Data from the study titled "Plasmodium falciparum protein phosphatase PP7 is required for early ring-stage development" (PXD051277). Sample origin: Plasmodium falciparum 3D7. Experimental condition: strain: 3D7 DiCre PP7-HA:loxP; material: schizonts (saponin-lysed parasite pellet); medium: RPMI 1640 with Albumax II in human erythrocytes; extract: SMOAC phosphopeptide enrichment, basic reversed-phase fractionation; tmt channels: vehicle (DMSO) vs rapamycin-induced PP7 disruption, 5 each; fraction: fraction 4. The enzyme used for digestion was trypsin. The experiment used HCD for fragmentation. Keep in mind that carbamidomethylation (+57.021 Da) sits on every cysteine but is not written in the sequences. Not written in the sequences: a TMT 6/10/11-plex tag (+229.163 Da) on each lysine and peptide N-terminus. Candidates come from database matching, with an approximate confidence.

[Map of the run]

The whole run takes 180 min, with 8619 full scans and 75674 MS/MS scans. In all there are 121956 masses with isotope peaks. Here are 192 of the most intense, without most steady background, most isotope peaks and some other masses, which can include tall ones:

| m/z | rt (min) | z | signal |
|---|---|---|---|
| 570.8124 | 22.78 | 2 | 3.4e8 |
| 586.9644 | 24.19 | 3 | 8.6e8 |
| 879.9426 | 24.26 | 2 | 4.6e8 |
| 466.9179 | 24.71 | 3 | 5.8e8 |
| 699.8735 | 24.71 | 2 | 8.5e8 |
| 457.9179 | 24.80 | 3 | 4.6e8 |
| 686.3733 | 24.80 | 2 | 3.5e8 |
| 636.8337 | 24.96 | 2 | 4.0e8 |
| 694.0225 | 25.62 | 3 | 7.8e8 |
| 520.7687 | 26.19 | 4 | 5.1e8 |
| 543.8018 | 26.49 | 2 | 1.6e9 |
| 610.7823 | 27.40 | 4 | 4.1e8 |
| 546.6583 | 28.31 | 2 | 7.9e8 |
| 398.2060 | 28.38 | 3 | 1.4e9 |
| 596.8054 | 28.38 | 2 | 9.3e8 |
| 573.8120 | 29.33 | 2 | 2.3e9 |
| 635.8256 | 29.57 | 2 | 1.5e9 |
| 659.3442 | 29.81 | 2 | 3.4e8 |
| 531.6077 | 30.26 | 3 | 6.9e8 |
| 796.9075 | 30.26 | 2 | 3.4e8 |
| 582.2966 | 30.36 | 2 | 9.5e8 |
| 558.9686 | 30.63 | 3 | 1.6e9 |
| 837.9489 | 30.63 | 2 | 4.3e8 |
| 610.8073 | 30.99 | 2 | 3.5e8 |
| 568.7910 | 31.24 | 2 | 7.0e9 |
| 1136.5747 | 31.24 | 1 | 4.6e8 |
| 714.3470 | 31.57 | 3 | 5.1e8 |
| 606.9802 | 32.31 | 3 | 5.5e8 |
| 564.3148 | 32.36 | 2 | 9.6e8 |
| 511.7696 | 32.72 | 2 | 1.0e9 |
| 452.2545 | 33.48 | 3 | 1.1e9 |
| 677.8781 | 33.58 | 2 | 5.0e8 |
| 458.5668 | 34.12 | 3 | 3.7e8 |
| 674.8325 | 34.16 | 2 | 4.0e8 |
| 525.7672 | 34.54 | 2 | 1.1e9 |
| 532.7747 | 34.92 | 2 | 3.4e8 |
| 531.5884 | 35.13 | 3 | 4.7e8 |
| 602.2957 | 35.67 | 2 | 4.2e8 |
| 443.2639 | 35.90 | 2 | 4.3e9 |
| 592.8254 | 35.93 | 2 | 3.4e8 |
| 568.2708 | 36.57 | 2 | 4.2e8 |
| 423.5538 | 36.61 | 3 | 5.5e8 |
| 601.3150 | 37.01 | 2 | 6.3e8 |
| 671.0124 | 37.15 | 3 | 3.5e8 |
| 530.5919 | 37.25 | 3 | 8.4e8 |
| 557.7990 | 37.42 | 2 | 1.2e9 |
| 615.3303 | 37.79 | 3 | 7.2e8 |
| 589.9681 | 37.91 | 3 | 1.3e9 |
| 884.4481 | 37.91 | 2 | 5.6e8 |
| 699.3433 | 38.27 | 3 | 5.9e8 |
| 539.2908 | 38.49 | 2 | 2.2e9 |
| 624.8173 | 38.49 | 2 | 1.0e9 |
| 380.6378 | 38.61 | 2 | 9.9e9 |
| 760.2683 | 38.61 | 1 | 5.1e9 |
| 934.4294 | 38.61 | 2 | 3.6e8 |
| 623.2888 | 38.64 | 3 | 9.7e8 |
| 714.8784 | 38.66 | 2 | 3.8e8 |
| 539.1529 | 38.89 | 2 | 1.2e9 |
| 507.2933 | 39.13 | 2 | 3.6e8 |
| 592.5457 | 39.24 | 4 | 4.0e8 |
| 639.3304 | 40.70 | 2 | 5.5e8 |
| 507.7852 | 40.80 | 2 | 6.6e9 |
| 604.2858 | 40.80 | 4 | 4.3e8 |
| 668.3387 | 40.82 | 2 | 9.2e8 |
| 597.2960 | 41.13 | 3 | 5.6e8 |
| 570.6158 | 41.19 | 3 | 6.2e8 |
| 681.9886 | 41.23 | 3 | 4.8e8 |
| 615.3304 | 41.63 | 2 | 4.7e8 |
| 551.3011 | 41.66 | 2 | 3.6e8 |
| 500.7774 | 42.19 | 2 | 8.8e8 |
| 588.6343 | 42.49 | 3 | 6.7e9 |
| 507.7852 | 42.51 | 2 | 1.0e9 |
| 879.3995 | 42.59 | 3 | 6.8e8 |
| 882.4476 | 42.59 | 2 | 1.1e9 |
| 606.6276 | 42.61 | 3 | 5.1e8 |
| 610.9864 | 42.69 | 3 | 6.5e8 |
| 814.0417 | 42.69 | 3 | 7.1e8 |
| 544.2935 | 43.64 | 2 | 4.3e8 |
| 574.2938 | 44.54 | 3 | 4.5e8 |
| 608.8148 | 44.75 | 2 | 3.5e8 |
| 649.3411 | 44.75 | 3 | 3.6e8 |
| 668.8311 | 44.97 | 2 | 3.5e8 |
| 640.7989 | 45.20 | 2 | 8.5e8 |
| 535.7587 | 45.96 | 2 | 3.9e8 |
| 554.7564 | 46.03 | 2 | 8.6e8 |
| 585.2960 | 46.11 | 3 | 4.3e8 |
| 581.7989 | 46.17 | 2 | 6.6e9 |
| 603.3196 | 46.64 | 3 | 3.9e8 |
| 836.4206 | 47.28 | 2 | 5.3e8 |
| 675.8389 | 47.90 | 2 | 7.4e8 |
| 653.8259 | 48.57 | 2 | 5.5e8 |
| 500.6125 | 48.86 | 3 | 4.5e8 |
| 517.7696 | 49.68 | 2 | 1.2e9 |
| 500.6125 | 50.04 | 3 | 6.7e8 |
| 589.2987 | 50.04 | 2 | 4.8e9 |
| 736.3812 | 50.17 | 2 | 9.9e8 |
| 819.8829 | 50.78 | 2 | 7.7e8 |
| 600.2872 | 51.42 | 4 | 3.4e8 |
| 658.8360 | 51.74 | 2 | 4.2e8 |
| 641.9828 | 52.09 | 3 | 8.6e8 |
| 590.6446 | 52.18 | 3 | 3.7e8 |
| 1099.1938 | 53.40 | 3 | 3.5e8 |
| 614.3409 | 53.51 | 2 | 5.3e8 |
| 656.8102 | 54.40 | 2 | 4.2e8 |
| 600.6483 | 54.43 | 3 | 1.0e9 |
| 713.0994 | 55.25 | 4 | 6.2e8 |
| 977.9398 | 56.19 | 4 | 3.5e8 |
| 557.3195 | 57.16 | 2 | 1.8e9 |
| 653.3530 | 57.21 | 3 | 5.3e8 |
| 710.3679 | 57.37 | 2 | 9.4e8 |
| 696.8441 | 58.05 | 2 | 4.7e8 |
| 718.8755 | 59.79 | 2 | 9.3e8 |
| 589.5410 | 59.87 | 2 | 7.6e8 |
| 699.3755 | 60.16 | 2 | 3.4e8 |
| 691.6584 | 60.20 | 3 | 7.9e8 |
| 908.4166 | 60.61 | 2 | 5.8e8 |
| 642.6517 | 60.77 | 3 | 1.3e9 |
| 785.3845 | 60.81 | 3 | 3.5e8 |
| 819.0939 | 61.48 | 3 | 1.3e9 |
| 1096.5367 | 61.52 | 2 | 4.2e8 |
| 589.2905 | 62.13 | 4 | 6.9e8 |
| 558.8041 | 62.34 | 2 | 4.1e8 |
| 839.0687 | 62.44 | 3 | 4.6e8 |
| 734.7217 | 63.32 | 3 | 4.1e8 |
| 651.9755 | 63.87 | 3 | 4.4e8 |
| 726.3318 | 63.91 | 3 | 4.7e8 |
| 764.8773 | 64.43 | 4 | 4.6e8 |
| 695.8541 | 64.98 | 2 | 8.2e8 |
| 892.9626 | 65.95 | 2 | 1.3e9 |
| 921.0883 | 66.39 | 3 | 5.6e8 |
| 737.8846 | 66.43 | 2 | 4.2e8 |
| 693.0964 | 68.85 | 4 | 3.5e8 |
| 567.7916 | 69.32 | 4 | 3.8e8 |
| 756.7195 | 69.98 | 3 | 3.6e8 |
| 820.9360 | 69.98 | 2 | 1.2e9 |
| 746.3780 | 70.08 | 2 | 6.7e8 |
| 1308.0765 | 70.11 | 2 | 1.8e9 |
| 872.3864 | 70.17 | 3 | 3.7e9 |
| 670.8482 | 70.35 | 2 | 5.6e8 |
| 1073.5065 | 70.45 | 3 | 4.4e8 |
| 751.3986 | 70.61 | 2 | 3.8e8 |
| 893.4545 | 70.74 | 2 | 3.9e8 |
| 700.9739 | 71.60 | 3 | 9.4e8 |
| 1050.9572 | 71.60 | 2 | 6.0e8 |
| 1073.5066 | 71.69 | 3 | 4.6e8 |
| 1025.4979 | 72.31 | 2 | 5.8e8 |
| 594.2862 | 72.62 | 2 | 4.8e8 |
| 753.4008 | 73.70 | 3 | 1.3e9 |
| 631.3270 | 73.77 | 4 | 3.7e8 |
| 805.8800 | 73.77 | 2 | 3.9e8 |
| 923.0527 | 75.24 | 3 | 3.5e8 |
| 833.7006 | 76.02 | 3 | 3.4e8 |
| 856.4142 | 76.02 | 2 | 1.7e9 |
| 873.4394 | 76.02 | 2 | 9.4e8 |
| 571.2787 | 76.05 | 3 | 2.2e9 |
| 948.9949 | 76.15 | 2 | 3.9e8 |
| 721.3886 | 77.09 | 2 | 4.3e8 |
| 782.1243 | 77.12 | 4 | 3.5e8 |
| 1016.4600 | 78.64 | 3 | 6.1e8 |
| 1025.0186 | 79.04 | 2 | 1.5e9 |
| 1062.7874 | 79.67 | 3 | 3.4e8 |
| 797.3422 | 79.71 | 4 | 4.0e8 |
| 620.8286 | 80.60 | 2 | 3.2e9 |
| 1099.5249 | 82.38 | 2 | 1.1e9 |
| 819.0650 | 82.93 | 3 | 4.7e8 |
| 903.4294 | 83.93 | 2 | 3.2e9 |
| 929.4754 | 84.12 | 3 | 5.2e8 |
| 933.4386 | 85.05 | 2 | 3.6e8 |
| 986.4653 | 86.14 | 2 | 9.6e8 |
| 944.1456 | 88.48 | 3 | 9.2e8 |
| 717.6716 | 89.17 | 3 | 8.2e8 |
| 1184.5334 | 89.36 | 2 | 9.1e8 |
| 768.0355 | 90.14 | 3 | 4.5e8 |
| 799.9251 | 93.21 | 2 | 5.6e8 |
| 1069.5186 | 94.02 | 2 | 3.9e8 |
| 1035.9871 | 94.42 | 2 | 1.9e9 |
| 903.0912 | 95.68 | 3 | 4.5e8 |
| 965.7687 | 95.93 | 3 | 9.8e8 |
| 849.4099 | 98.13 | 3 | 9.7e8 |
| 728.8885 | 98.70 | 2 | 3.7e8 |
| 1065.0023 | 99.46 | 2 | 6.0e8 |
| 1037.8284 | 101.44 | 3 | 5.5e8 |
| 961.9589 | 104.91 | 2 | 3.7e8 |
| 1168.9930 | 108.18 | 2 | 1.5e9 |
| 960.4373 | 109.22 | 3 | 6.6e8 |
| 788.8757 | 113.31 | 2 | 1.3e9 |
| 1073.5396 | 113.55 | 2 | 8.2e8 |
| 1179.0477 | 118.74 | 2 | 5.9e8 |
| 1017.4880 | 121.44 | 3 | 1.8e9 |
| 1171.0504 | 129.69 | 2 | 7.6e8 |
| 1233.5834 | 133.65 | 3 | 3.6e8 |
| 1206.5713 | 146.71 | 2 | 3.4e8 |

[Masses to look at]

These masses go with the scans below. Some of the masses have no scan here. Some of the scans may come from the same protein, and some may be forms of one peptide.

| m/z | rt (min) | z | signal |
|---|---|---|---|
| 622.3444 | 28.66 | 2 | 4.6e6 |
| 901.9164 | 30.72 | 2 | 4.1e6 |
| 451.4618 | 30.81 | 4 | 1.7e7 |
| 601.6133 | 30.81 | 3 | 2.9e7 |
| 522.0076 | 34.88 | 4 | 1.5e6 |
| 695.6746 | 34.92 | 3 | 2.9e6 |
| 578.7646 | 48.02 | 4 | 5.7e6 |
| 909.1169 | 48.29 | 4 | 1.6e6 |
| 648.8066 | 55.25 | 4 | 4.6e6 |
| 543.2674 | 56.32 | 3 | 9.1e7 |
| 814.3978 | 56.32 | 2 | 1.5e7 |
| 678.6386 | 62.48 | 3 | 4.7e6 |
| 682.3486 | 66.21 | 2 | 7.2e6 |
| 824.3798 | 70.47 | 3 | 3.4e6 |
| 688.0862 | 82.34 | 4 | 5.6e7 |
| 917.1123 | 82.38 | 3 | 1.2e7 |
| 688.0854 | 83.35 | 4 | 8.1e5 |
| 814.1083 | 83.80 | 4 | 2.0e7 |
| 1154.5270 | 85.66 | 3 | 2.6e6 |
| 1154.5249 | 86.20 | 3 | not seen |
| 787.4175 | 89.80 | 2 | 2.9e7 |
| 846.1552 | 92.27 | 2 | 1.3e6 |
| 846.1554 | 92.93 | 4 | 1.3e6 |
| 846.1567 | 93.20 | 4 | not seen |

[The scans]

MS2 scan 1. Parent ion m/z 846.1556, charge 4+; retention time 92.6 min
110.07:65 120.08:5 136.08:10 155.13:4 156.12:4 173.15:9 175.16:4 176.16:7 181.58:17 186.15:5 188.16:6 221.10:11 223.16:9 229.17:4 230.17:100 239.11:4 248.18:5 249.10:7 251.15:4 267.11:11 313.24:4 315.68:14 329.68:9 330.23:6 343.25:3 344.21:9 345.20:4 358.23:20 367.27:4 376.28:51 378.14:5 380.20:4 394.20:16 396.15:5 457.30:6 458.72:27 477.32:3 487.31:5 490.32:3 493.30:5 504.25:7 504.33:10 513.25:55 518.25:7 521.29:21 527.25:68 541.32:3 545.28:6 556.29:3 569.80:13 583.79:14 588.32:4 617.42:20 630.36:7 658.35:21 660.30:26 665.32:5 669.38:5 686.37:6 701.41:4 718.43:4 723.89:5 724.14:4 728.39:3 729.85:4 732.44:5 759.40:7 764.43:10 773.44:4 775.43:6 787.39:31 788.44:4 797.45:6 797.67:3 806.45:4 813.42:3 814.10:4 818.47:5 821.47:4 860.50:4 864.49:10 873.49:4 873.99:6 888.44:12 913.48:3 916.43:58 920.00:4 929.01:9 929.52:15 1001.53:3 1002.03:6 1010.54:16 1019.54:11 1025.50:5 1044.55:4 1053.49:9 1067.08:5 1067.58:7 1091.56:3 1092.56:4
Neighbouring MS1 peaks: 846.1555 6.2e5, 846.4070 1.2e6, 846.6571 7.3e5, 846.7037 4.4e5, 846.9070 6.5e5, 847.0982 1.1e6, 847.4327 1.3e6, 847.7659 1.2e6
Interpreted peaks:
230.17  intact tag
527.25  b6++
110.07  imm. H
916.43  b5
376.28  y1
787.39  b4
458.72  b5++
521.29  b2
658.35  b3
358.23  b1
617.42  y3
394.20  b4++
929.52  y6-H3PO4
583.79  b7++
888.44  a5
267.11  int. HE
136.08  imm. Y
504.33  y2
329.68  b3++
223.16  int. HI-CO
1053.49  b6
630.36  a3
249.10  int. HE-H2O
759.40  a4
518.25  b6-H2O++
330.23  a1
378.14  int. HEE-H2O
493.30  a2
732.44  y4
665.32  b8++
396.15  int. HEE
1025.50  a6
487.31  y2-NH3
1044.55  y7-H3PO4
239.11  int. HE-CO
251.15  int. HI
729.85  b9++
860.50  y5
701.41  y8-H3PO4++
813.42  y10-H3PO4++
913.48  y12-H3PO4++
Call: QYHEEHIYESLGS[Phospho]KDS[Phospho]QDLQK
How sure: more likely than not, 65%
Next best: QYHEEHIYES[Phospho]LGSKDS[Phospho]QDLQK [less likely, 35%]
Too few site-determining ions to place the modification firmly.

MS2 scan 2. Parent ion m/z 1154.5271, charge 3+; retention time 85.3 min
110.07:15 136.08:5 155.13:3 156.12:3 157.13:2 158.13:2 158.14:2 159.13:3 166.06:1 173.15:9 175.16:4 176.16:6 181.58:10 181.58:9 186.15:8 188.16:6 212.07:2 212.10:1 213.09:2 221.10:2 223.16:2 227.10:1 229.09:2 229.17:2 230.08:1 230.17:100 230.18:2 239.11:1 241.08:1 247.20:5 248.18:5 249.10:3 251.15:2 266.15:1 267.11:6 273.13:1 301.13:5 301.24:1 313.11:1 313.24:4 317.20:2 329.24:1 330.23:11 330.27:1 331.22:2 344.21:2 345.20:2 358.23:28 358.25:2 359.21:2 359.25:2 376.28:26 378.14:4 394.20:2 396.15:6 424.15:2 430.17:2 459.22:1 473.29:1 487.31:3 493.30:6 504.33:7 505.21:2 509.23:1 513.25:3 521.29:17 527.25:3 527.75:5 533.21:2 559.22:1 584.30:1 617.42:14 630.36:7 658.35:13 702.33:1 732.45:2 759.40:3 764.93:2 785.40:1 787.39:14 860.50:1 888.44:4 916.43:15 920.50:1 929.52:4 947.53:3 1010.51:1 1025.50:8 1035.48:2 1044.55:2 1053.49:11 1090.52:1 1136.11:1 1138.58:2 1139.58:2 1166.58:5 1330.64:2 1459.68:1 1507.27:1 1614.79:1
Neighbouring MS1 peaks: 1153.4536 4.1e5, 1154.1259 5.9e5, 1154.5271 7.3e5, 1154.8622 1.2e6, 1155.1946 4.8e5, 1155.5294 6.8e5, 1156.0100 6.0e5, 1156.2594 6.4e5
Interpreted peaks:
230.17  intact tag
358.23  b1
376.28  y1
521.29  b2
110.07  imm. H
916.43  b5
617.42  y3
787.39  b4
658.35  b3
330.23  a1
1053.49  b6
1025.50  a6
630.36  a3
504.33  y2
493.30  a2
396.15  int. HEE
267.11  int. HE
136.08  imm. Y
1166.58  b7
301.13  int. YH
929.52  y6-H3PO4
888.44  a5
378.14  int. HEE-H2O
249.10  int. HE-H2O
759.40  a4
527.25  b6++
487.31  y2-NH3
223.16  int. HI-CO
251.15  int. HI
1044.55  y7-H3PO4
430.17  int. YHE
359.25  y1-NH3
1139.58  a7 M+1
533.21  int. HEEH
1138.58  a7
732.45  y4
394.20  b4++
1035.48  b6-H2O
559.22  int. YHEE
239.11  int. HE-CO
860.50  y5
473.29  int. KD
273.13  int. YH-CO
509.23  int. EEHI
Call: QYHEEHIYES[Phospho]LGS[Phospho]KDS[Phospho]QDLQK
How sure: about even, 40%
Next best: QYHEEHIY[Phospho]ESLGS[Phospho]KDS[Phospho]QDLQK [less likely, 20%]; QYHEEHIY[Phospho]ES[Phospho]LGSKDS[Phospho]QDLQK [less likely, 20%]; QYHEEHIY[Phospho]ES[Phospho]LGS[Phospho]KDSQDLQK [less likely, 15%]
Too few site-determining ions to place the modification firmly.

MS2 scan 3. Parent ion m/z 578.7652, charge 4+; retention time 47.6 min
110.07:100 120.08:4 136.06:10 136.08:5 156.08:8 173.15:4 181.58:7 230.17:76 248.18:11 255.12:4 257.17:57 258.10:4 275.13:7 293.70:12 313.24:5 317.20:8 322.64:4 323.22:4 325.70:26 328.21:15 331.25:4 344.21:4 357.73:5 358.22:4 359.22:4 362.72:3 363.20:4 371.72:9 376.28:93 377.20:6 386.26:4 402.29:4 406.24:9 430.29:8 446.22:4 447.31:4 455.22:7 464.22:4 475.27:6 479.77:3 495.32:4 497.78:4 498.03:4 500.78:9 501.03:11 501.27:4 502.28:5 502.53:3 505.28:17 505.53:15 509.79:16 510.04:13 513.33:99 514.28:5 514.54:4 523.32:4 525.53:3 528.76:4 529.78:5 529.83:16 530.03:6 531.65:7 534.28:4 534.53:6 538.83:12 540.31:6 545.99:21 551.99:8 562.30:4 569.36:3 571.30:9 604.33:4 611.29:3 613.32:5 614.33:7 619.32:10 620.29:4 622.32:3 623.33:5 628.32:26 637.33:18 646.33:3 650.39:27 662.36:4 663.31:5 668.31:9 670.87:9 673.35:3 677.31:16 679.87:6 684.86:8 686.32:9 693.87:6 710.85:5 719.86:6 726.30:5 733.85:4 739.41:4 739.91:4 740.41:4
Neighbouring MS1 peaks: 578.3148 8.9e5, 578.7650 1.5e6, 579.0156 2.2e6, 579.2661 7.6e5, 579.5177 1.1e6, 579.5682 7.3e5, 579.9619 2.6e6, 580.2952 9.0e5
Interpreted peaks:
110.07  imm. H
513.33  y2
376.28  y1
230.17  intact tag
257.17  y2++
650.39  y3
325.70  y3++
328.21  b4-H3PO4++
293.70  b3++
371.72  b5-H3PO4++
317.20  b1
430.29  b2
275.13  int. HH
455.22  b6-H3PO4++
377.20  b4++
726.30  b10-H3PO4++
495.32  y2-H2O
528.76  b7-H3PO4++
120.08  imm. F
604.33  y8-H3PO4++
402.29  a2
569.36  b3-NH3
Call: SIRS[Phospho]SS[Phospho]FS[Phospho]NNIHHK
How sure: highly likely, 85%
Next best: SIRS[Phospho]S[Phospho]SFS[Phospho]NNIHHK [less likely, 10%]
Too few site-determining ions to place the modification firmly.

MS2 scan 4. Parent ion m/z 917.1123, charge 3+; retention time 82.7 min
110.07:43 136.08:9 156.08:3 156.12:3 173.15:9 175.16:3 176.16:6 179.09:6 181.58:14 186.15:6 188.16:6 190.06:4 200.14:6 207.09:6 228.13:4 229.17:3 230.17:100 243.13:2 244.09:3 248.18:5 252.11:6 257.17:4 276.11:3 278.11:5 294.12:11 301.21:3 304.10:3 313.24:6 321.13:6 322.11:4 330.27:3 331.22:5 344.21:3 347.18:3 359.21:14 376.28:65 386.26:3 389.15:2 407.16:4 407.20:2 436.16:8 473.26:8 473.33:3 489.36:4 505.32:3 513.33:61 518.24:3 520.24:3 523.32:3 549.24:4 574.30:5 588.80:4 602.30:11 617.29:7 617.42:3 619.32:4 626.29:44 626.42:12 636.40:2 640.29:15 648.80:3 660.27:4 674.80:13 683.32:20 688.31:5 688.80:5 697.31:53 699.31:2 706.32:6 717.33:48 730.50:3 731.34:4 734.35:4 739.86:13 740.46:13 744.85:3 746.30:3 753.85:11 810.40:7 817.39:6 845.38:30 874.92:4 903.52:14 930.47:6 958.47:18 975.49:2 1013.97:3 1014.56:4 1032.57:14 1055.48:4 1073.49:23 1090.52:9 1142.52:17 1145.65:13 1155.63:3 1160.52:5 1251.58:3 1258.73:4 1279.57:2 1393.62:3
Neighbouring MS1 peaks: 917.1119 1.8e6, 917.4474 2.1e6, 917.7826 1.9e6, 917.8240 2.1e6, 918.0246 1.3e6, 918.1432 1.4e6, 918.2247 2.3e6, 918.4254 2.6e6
Interpreted peaks:
230.17  intact tag
376.28  y1
513.33  y2
697.31  b10-H3PO4++
717.33  b4
110.07  imm. H
845.38  b5
1073.49  b7
958.47  b6
1142.52  b8-H3PO4
640.29  b9-H3PO4++
903.52  y5
1032.57  y6
359.21  b1
740.46  y4
1145.65  y7
626.42  y3
602.30  b3
753.85  b11-H3PO4++
136.08  imm. Y
473.26  b2
810.40  b12-H3PO4++
817.39  a5
252.11  int. HN
930.47  a6
200.14  int. NI-CO
278.11  int. YN
331.22  a1
574.30  a3
1258.73  y8
874.92  b13-H3PO4++
228.13  int. NI
1055.48  b7-H2O
1014.56  y6-H2O
257.17  y2++
407.16  int. EYN
244.09  int. NE
746.30  b10++
520.24  int. LEYN
1393.62  b10-H3PO4
389.15  int. EYN-H2O
699.31  b4-H2O
243.13  int. LE
1279.57  b9-H3PO4
Call: ENEDQLDS[Phospho]HNILEYNIHK
How sure: almost certain, 99%
Next best: n/a

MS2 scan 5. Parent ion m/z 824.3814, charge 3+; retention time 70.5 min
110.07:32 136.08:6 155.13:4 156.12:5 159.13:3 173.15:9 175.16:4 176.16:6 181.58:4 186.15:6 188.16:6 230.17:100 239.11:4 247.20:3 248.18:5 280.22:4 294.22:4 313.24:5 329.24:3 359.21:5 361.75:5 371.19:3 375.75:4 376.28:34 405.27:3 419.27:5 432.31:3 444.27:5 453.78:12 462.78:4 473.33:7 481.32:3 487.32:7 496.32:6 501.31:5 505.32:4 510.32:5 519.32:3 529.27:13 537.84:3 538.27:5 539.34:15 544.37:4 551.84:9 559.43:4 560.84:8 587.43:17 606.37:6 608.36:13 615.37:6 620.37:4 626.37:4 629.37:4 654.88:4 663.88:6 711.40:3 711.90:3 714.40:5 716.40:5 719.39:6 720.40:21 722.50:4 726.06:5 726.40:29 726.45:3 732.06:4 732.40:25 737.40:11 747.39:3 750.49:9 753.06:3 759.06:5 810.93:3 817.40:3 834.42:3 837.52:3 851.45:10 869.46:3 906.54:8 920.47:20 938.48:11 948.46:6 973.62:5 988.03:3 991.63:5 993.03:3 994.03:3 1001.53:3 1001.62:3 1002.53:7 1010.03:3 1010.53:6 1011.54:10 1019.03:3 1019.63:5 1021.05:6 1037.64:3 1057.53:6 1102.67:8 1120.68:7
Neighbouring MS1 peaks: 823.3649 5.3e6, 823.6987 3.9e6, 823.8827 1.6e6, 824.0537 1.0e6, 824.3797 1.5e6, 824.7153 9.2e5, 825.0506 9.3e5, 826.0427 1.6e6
Interpreted peaks:
230.17  intact tag
376.28  y1
110.07  imm. H
587.43  b1
539.34  y2
608.36  y3-H3PO4
453.78  b4-H3PO4++
737.40  y4-H3PO4
851.45  y5-H3PO4
750.49  b2
560.84  b6-H3PO4++
906.54  b4-H3PO4
1120.68  b6-H3PO4
136.08  imm. Y
419.27  b3++
1019.63  b5-H3PO4
510.32  b5-H3PO4++
559.43  a1
294.22  b1++
629.37  b7-H3PO4++
375.75  b2++
722.50  a2
834.42  b10-H3PO4++
837.52  b3
Call: KYSS[Phospho]LTHS[Phospho]NES[Phospho]YK
How sure: about even, 50%
Next best: KYSSLT[Phospho]HS[Phospho]NES[Phospho]YK [about even, 45%]
Too few site-determining ions to place the modification firmly.

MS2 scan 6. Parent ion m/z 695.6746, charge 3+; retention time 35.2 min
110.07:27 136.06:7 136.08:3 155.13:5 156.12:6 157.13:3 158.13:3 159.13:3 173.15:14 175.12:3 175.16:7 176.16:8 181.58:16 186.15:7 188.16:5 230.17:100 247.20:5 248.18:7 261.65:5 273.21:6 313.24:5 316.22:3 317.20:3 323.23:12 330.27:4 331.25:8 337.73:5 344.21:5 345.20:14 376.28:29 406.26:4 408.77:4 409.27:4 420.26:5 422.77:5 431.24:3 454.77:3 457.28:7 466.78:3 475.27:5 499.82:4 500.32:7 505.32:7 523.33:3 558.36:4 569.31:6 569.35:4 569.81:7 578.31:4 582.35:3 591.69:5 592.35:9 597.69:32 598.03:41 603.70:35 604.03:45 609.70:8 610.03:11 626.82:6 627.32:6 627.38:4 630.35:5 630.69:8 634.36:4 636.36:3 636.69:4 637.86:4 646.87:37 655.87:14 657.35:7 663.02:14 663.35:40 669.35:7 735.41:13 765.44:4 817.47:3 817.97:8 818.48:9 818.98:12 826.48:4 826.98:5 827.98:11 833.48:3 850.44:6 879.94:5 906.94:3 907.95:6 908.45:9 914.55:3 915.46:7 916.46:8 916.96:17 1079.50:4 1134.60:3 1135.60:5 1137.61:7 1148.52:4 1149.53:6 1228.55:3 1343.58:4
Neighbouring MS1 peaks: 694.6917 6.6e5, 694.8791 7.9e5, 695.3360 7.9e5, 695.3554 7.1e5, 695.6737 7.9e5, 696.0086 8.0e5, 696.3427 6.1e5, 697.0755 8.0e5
Interpreted peaks:
230.17  intact tag
376.28  y1
110.07  imm. H
663.02  parent-H3PO4+++
345.20  b1
735.41  y4
1137.61  b6-H3PO4
569.81  b6-H3PO4++ M+1
505.32  y2
627.32  b7-H3PO4++ M+1
850.44  y5
569.31  b6-H3PO4++
626.82  b7-H3PO4++
420.26  b3++
634.36  y3
1148.52  y8-H3PO4
1079.50  y7
317.20  a1
454.77  b4-H3PO4++
Call: DKHS[Phospho]NDDTEEK
How sure: almost certain, 99%
Next best: n/a

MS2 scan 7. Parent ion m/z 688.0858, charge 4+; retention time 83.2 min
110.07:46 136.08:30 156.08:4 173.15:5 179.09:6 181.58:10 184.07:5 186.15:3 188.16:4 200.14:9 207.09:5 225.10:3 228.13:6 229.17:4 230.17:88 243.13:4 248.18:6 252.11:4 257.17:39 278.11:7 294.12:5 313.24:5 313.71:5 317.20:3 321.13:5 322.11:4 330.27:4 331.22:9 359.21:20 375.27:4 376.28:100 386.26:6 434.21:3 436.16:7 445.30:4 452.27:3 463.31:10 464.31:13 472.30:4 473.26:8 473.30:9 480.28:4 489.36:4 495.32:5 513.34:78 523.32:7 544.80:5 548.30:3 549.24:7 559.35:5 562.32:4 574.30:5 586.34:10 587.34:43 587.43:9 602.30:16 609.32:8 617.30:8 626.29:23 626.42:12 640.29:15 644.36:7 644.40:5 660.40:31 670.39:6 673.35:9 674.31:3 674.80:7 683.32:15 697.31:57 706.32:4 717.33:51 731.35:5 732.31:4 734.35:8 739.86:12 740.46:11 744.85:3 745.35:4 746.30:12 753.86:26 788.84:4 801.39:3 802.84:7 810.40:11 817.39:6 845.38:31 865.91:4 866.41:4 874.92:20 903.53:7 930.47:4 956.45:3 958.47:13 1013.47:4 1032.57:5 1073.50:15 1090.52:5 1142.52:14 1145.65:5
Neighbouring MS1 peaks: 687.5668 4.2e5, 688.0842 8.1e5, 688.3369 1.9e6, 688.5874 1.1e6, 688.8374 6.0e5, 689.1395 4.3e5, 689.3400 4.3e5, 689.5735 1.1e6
The same neutral mass as scan 4, at another charge. Shared peaks include that scan's y1, y2, y2++, y3, y4, y5, y6 and y7.
Interpreted peaks:
376.28  y1
230.17  intact tag
513.34  y2
697.31  b10-H3PO4++
717.33  b4
110.07  imm. H
257.17  y2++
845.38  b5
136.08  imm. Y
753.86  b11-H3PO4++
874.92  b13-H3PO4++
359.21  b1
602.30  b3
1073.50  b7
640.29  b9-H3PO4++
1142.52  b8-H3PO4
958.47  b6
746.30  b10++
626.42  y3
810.40  b12-H3PO4++
740.46  y4
331.22  a1
200.14  int. NI-CO
473.26  b2
802.84  b11++
903.53  y5
278.11  int. YN
228.13  int. NI
817.39  a5
1145.65  y7
1032.57  y6
313.71  y3++
495.32  y2-H2O
574.30  a3
252.11  int. HN
930.47  a6
243.13  int. LE
1013.47  b15-H3PO4++
956.45  b14-H3PO4++
452.27  y5++
Call: ENEDQLDS[Phospho]HNILEYNIHK
How sure: almost certain, 99%
Next best: n/a

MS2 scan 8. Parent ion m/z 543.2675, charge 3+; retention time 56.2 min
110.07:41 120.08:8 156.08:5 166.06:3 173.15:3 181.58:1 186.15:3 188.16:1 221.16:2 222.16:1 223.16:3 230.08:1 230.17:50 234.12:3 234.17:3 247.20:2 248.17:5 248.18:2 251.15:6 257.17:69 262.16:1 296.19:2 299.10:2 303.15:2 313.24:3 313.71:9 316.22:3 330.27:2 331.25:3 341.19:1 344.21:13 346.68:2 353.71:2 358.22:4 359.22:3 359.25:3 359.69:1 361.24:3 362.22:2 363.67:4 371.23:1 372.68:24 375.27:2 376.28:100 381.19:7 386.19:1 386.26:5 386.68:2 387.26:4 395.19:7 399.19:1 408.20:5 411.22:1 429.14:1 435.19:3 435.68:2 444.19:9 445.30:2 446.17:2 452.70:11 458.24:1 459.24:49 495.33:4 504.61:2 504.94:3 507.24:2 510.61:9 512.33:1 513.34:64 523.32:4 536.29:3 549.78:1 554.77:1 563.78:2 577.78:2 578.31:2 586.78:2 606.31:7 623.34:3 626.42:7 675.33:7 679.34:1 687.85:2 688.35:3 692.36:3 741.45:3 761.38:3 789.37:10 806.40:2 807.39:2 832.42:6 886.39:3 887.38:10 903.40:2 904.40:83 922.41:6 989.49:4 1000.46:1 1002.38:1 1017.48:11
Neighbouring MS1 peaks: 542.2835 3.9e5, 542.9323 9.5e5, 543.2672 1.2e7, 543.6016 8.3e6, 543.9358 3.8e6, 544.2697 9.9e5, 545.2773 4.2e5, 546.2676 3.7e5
Interpreted peaks:
376.28  y1
904.40  b6-H3PO4
257.17  y2++
513.34  y2
230.17  intact tag
459.24  b2
110.07  imm. H
344.21  b1
1017.48  b7-H3PO4
789.37  b5-H3PO4
510.61  parent-H3PO4+++
313.71  y3++
120.08  imm. F
606.31  b3
626.42  y3
675.33  b4-H3PO4
251.15  int. LH
495.33  y2-H2O
316.22  a1
536.29  y7-H3PO4++
359.25  y1-NH3
223.16  int. LH-CO
741.45  y4
362.22  y4-H2O++
578.31  a3
577.78  b8-H3PO4++
230.08  int. ND
371.23  y4++
1002.38  b6
Call: NDFS[Phospho]NDLHK
How sure: almost certain, 99%
Next best: n/a

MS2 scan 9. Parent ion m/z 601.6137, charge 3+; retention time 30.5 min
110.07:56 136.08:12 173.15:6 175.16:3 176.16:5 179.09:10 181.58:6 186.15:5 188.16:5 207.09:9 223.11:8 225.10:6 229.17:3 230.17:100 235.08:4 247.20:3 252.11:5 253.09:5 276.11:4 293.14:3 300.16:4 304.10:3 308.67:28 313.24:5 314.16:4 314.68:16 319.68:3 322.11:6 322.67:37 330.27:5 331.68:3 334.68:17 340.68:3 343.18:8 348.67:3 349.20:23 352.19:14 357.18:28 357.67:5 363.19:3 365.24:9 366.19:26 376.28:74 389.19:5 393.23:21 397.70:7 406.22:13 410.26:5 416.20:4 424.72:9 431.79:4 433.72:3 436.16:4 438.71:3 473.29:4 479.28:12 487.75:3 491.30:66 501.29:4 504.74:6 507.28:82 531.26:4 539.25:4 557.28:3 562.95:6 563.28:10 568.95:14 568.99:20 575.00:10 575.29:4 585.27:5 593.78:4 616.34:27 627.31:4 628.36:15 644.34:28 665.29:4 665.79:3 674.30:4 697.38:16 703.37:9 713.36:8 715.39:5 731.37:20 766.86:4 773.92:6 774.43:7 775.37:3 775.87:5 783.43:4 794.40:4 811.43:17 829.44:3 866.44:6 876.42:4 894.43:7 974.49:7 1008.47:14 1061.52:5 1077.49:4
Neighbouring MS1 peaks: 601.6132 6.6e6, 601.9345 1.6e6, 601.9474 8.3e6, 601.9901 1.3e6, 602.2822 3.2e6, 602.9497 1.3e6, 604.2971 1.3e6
Interpreted peaks:
230.17  intact tag
507.28  b2
376.28  y1
491.30  y2
110.07  imm. H
322.67  b3++
357.18  b4-H2O++
644.34  b3
616.34  a3
366.19  b4++
349.20  y4-H3PO4++
393.23  b1
731.37  b4
811.43  y5-H3PO4
697.38  y4-H3PO4
314.68  y3++
628.36  y3
568.95  parent-H3PO4+++
1008.47  b6
406.22  y5-H3PO4++
136.08  imm. Y
479.28  a2
703.37  a4
365.24  a1
207.09  int. HS-H2O
713.36  b4-H2O
974.49  y6-H3PO4
894.43  b5
504.74  b6++
225.10  int. HS
866.44  a5
1061.52  y7-H3PO4
252.11  int. NH
253.09  int. HD
357.67  b4-NH3++
531.26  y7-H3PO4++
1077.49  b7-H3PO4
473.29  y2-H2O
314.16  b3-NH3++
539.25  b7-H3PO4++
665.29  b9-H3PO4++
876.42  b5-H2O
627.31  b3-NH3
487.75  y6-H3PO4++
438.71  b5-H2O++
Call: YNHSYNS[Phospho]HDK
How sure: almost certain, 99%
Next best: n/a

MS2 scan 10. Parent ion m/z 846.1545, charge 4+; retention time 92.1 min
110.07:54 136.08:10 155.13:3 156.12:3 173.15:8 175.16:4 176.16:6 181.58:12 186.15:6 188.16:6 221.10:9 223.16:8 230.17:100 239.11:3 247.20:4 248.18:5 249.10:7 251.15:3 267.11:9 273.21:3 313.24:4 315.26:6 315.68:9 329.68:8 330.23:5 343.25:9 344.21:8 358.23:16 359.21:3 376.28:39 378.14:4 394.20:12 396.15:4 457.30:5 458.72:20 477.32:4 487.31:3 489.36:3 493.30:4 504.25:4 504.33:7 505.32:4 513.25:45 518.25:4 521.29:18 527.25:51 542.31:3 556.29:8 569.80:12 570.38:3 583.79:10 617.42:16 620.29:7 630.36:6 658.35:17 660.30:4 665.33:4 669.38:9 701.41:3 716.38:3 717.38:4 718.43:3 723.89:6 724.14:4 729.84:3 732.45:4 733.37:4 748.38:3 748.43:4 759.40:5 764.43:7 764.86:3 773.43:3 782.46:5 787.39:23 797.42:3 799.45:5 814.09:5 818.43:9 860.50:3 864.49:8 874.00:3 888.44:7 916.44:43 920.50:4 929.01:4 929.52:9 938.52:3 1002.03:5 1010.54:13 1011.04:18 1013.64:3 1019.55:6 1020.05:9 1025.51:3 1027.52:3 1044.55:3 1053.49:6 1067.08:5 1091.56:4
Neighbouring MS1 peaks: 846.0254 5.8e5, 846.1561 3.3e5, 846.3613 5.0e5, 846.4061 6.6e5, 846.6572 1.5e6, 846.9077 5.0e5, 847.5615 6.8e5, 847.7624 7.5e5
Interpreted peaks:
230.17  intact tag
110.07  imm. H
527.25  b6++
916.44  b5
376.28  y1
787.39  b4
458.72  b5++
521.29  b2
658.35  b3
358.23  b1
617.42  y3
394.20  b4++
583.79  b7++
136.08  imm. Y
267.11  int. HE
329.68  b3++
223.16  int. HI-CO
504.33  y2
888.44  a5
249.10  int. HE-H2O
1053.49  b6
630.36  a3
330.23  a1
759.40  a4
732.45  y4
396.15  int. HEE
378.14  int. HEE-H2O
518.25  b6-H2O++
493.30  a2
665.33  b8++
487.31  y2-NH3
1025.51  a6
773.43  y10-H3PO4++
1044.55  y7-H3PO4
860.50  y5
701.41  y8-H3PO4++
251.15  int. HI
239.11  int. HE-CO
729.84  b9++
Call: QYHEEHIYES[Phospho]LGSKDS[Phospho]QDLQK
How sure: more likely than not, 70%
Next best: QYHEEHIYESLGS[Phospho]KDS[Phospho]QDLQK [less likely, 25%]
Too few site-determining ions to place the modification firmly.

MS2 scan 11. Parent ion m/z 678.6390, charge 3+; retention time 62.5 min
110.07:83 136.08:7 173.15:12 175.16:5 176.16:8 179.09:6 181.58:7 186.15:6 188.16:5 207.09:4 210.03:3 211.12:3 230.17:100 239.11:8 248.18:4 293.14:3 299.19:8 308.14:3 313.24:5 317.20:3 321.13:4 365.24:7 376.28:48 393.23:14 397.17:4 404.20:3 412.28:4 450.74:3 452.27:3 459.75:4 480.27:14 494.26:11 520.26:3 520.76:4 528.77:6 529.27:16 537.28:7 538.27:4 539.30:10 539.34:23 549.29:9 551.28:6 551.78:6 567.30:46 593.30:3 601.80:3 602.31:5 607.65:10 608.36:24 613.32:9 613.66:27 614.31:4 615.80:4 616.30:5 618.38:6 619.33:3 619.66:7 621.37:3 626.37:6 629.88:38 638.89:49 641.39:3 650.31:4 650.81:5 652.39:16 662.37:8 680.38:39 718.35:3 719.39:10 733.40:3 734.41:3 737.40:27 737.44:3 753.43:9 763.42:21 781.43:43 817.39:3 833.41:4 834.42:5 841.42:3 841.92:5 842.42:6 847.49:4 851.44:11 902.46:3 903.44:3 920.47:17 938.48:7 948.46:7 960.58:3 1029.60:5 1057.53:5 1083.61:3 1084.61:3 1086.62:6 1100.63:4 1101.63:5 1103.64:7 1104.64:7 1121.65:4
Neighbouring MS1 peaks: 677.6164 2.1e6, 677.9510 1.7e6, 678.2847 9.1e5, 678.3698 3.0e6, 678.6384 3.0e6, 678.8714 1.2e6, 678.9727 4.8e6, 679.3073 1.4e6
Interpreted peaks:
230.17  intact tag
110.07  imm. H
376.28  y1
567.30  b3
680.38  b4
737.40  y4-H3PO4
608.36  y3-H3PO4
539.34  y2
763.42  b5-H3PO4
652.39  a4
480.27  b2
393.23  b1
851.44  y5-H3PO4
494.26  b7-H3PO4++
539.30  a3
549.29  b3-H2O
662.37  b4-H2O
938.48  y6-H3PO4
365.24  a1
136.08  imm. Y
551.78  b8-H3PO4++ M+1
551.28  b8-H3PO4++
616.30  b9-H3PO4++ M+1
615.80  b9-H3PO4++
538.27  y7-H3PO4++
450.74  b6-H3PO4++
452.27  a2
Call: YSSLT[Phospho]HSNES[Phospho]YK
How sure: about even, 50%
Next best: YSSLTHS[Phospho]NES[Phospho]YK [about even, 50%]
Too few site-determining ions to place the modification firmly.

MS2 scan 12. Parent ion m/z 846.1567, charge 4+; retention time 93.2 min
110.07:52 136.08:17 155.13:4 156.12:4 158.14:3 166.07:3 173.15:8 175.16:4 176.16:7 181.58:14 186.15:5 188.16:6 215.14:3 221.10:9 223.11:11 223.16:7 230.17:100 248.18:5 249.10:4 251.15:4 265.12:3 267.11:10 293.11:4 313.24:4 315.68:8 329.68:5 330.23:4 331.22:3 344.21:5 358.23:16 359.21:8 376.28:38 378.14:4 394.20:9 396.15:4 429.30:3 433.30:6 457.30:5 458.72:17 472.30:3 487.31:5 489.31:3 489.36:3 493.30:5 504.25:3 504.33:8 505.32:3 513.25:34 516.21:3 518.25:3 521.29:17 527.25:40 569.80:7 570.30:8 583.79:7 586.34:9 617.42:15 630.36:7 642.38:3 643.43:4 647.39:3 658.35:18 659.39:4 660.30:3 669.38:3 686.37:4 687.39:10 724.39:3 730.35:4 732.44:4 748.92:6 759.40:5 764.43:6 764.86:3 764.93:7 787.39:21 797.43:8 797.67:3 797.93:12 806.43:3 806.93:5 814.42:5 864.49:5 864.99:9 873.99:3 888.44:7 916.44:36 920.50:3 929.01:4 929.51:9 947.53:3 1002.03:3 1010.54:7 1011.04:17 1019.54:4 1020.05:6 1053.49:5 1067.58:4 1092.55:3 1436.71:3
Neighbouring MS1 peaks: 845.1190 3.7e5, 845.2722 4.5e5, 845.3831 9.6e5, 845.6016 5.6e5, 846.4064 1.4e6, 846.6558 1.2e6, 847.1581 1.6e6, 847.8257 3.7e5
Interpreted peaks:
230.17  intact tag
110.07  imm. H
527.25  b6++
376.28  y1
916.44  b5
787.39  b4
658.35  b3
521.29  b2
458.72  b5++
136.08  imm. Y
358.23  b1
617.42  y3
267.11  int. HE
394.20  b4++
504.33  y2
223.16  int. HI-CO
583.79  b7++
888.44  a5
630.36  a3
329.68  b3++
493.30  a2
487.31  y2-NH3
759.40  a4
1053.49  b6
249.10  int. HE-H2O
330.23  a1
396.15  int. HEE
732.44  y4
378.14  int. HEE-H2O
293.11  int. YE
251.15  int. HI
518.25  b6-H2O++
265.12  int. YE-CO
947.53  y6
Call: QYHEEHIYES[Phospho]LGS[Phospho]KDSQDLQK
How sure: less likely, 20%
Next best: QYHEEHIY[Phospho]ES[Phospho]LGSKDSQDLQK [less likely, 20%]; QYHEEHIYESLGS[Phospho]KDS[Phospho]QDLQK [less likely, 15%]; QYHEEHIYES[Phospho]LGSKDS[Phospho]QDLQK [less likely, 15%]
Too few site-determining ions to place the modification firmly.

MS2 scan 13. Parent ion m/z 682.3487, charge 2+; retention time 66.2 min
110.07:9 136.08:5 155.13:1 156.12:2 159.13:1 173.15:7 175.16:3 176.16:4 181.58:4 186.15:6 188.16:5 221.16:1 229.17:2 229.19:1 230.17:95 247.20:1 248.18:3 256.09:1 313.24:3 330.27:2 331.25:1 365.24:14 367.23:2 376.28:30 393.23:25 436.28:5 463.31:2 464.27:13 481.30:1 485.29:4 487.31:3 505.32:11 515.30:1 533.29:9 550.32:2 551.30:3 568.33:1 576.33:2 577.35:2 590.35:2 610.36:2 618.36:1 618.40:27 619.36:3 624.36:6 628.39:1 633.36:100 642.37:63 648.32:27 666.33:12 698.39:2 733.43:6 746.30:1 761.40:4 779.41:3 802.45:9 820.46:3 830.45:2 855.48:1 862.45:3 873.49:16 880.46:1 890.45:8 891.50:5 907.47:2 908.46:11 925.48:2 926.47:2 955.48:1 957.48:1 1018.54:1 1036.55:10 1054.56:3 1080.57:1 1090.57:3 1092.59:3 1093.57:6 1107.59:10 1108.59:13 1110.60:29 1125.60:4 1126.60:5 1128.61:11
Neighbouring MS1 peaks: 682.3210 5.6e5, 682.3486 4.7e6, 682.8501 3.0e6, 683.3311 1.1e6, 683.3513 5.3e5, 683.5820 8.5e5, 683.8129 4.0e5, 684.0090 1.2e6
Interpreted peaks:
633.36  parent-H3PO4++
230.17  intact tag
376.28  y1
618.40  y3
648.32  b4-H3PO4
393.23  b1
873.49  y6-H3PO4
365.24  a1
464.27  b2
505.32  y2
802.45  y5-H3PO4
533.29  b3-H3PO4
890.45  b6-H3PO4
733.43  y4
436.28  a2
136.08  imm. Y
761.40  b5-H3PO4
487.31  y2-H2O
746.30  b4
Call: YAS[Phospho]DLEK
How sure: almost certain, 99%
Next best: n/a

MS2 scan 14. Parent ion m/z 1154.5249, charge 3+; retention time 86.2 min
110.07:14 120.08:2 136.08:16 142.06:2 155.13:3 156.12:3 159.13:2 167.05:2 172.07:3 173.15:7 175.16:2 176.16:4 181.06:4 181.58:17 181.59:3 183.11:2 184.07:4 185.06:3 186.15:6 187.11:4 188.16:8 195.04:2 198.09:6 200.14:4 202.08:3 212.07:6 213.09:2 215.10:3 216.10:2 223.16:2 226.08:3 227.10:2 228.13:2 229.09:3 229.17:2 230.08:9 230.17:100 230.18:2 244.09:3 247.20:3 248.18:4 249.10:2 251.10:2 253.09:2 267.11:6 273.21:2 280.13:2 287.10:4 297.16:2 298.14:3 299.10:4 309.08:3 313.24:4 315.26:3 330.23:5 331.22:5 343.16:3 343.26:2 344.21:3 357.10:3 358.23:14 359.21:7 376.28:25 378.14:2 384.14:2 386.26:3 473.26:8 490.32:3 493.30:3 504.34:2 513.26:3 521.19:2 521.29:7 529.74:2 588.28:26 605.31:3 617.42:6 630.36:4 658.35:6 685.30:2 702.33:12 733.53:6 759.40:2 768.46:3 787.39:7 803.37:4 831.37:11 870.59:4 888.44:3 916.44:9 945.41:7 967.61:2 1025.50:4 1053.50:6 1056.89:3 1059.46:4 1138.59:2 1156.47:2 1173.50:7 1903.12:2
Interpreted peaks:
230.17  intact tag
376.28  y1
136.08  imm. Y
110.07  imm. H
358.23  b1
916.44  b5
787.39  b4
521.29  b2
1053.50  b6
658.35  b3
617.42  y3
330.23  a1
1025.50  a6
630.36  a3
493.30  a2
888.44  a5
504.34  y2
759.40  a4
Call: QYHEEHIY[Phospho]ESLGS[Phospho]KDS[Phospho]QDLQK
How sure: less likely, 25%
Next best: QYHEEHIY[Phospho]ES[Phospho]LGSKDS[Phospho]QDLQK [less likely, 25%]; QYHEEHIYES[Phospho]LGS[Phospho]KDS[Phospho]QDLQK [less likely, 20%]; QYHEEHIY[Phospho]ES[Phospho]LGS[Phospho]KDSQDLQK [less likely, 20%]
Too few site-determining ions to place the modification firmly.

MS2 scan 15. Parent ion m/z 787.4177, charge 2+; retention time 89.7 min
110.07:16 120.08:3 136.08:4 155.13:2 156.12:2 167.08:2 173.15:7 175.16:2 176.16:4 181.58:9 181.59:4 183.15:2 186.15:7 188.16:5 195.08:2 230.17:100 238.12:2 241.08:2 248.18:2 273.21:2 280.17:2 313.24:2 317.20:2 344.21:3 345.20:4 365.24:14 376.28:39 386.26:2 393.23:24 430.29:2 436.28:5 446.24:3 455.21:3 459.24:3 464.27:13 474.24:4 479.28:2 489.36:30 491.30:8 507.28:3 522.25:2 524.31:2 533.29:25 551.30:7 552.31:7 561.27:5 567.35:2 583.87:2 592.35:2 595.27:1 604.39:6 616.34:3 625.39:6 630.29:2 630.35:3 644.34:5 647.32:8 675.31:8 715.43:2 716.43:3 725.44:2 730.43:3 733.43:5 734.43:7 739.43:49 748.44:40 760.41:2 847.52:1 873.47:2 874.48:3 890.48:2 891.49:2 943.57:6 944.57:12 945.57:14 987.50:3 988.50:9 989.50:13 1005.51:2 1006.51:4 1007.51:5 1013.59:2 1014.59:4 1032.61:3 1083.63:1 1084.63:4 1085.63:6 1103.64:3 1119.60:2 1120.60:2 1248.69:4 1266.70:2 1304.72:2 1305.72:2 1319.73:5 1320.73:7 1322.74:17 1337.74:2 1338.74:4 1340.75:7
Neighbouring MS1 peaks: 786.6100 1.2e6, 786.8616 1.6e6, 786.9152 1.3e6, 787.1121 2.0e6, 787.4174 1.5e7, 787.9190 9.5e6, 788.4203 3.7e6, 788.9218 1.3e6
Interpreted peaks:
230.17  intact tag
376.28  y1
489.36  y2
533.29  b3-H3PO4
393.23  b1
365.24  a1
464.27  b2
604.39  y3
943.57  y6
436.28  a2
733.43  y4
136.08  imm. Y
455.21  int. PIED
987.50  b7-H3PO4
630.35  b4-H3PO4
1083.63  y8-H3PO4
Call: YAS[Phospho]PIEDIK
How sure: almost certain, 99%
Next best: n/a

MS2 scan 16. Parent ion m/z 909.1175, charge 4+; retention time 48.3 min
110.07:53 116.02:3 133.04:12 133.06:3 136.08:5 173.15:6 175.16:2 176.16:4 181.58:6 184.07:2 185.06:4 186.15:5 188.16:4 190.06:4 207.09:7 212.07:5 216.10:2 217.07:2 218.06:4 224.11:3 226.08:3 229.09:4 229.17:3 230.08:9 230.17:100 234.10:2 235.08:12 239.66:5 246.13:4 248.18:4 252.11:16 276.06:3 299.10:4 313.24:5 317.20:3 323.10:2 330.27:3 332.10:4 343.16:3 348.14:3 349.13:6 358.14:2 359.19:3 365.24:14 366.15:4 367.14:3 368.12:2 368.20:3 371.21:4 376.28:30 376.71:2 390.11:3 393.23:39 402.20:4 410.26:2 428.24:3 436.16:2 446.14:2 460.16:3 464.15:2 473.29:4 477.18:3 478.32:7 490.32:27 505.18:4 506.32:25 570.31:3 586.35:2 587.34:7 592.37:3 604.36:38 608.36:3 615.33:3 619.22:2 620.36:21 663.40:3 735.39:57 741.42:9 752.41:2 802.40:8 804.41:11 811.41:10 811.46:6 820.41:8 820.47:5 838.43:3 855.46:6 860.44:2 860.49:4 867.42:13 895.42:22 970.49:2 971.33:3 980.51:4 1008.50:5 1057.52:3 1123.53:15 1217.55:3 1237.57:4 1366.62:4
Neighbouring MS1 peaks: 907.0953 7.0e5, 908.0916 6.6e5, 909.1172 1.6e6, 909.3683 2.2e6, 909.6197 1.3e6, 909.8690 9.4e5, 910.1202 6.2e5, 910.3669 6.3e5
Interpreted peaks:
230.17  intact tag
735.39  b4
110.07  imm. H
393.23  b1
604.36  y3
376.28  y1
490.32  y2
506.32  b2
895.42  b5
620.36  b3
252.11  int. NH
1123.53  b7
365.24  a1
867.42  a5
133.04  imm. C(cam)
230.08  int. ND
741.42  y4
587.34  y3-NH3
478.32  a2
855.46  y5
1008.50  b6
136.08  imm. Y
473.29  y2-NH3
1237.57  b8
371.21  y4++
980.51  a6
229.09  int. NN
1366.62  b9
366.15  int. NHN
224.11  int. NH-CO
838.43  y5-NH3
276.06  int. DC
1057.52  y7
592.37  a3
1217.55  y8
390.11  int. NDC
367.14  int. DNH
428.24  y5++
343.16  int. IND
358.14  int. NNE
970.49  y6
586.35  y3-H2O
Call: YINDCIDNECS[Phospho]DNHNNECSDNHNNK
How sure: almost certain, 99%
Next best: n/a

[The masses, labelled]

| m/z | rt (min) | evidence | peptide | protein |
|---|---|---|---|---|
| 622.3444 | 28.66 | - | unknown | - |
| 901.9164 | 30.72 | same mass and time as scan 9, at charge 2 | YNHSYNS[Phospho]HDK | Malaria antigen (Q8IE65) |
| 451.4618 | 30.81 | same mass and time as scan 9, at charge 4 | YNHSYNS[Phospho]HDK | Malaria antigen (Q8IE65) |
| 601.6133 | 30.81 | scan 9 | YNHSYNS[Phospho]HDK | Malaria antigen (Q8IE65) |
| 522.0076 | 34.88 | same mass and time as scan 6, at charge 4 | DKHS[Phospho]NDDTEEK | Malaria antigen (Q8IE65) |
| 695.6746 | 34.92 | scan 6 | DKHS[Phospho]NDDTEEK | Malaria antigen (Q8IE65) |
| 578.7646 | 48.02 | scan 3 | SIRS[Phospho]SS[Phospho]FS[Phospho]NNIHHK (site uncertain) | Malaria antigen (Q8IE65) |
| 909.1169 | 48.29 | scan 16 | YINDCIDNECS[Phospho]DNHNNECSDNHNNK | Malaria antigen (Q8IE65) |
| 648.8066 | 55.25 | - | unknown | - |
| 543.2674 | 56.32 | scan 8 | NDFS[Phospho]NDLHK | Malaria antigen (Q8IE65) |
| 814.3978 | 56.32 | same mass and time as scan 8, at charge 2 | NDFS[Phospho]NDLHK | Malaria antigen (Q8IE65) |
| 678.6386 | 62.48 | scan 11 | YSSLT[Phospho]HSNES[Phospho]YK (site uncertain) | Malaria antigen (Q8IE65) |
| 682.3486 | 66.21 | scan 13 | YAS[Phospho]DLEK | Malaria antigen (Q8IE65) |
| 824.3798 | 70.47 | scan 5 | KYSS[Phospho]LTHS[Phospho]NES[Phospho]YK (site uncertain) | Malaria antigen (Q8IE65) |
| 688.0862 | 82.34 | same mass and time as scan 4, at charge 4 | ENEDQLDS[Phospho]HNILEYNIHK | Malaria antigen (Q8IE65) |
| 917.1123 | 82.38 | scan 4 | ENEDQLDS[Phospho]HNILEYNIHK | Malaria antigen (Q8IE65) |
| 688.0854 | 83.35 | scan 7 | ENEDQLDS[Phospho]HNILEYNIHK | Malaria antigen (Q8IE65) |
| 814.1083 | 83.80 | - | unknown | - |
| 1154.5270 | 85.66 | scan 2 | QYHEEHIYES[Phospho]LGS[Phospho]KDS[Phospho]QDLQK (site uncertain) | Malaria antigen (Q8IE65) |
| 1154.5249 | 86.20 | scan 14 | QYHEEHIY[Phospho]ESLGS[Phospho]KDS[Phospho]QDLQK (site uncertain) | Malaria antigen (Q8IE65) |
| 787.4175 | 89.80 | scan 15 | YAS[Phospho]PIEDIK | Malaria antigen (Q8IE65) |
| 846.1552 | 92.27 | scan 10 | QYHEEHIYES[Phospho]LGSKDS[Phospho]QDLQK (site uncertain) | Malaria antigen (Q8IE65) |
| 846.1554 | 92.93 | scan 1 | QYHEEHIYESLGS[Phospho]KDS[Phospho]QDLQK (site uncertain) | Malaria antigen (Q8IE65) |
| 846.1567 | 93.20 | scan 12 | QYHEEHIYES[Phospho]LGS[Phospho]KDSQDLQK (only a guess) | Malaria antigen (Q8IE65), if the peptide is right |

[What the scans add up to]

- Scans 1, 2, 3, 4, 5, 6, 7, 8, 9, 10, 11, 13, 14, 15 and 16: 11 peptides of Malaria antigen (PF3D7_1325400, Q8IE65). These scans cover residues 204-228, 342-372, 412-430, 443-451, 651-664, 685-705, 742-752 and 871-877 of its 3519 residues. Scan 12 may belong here too.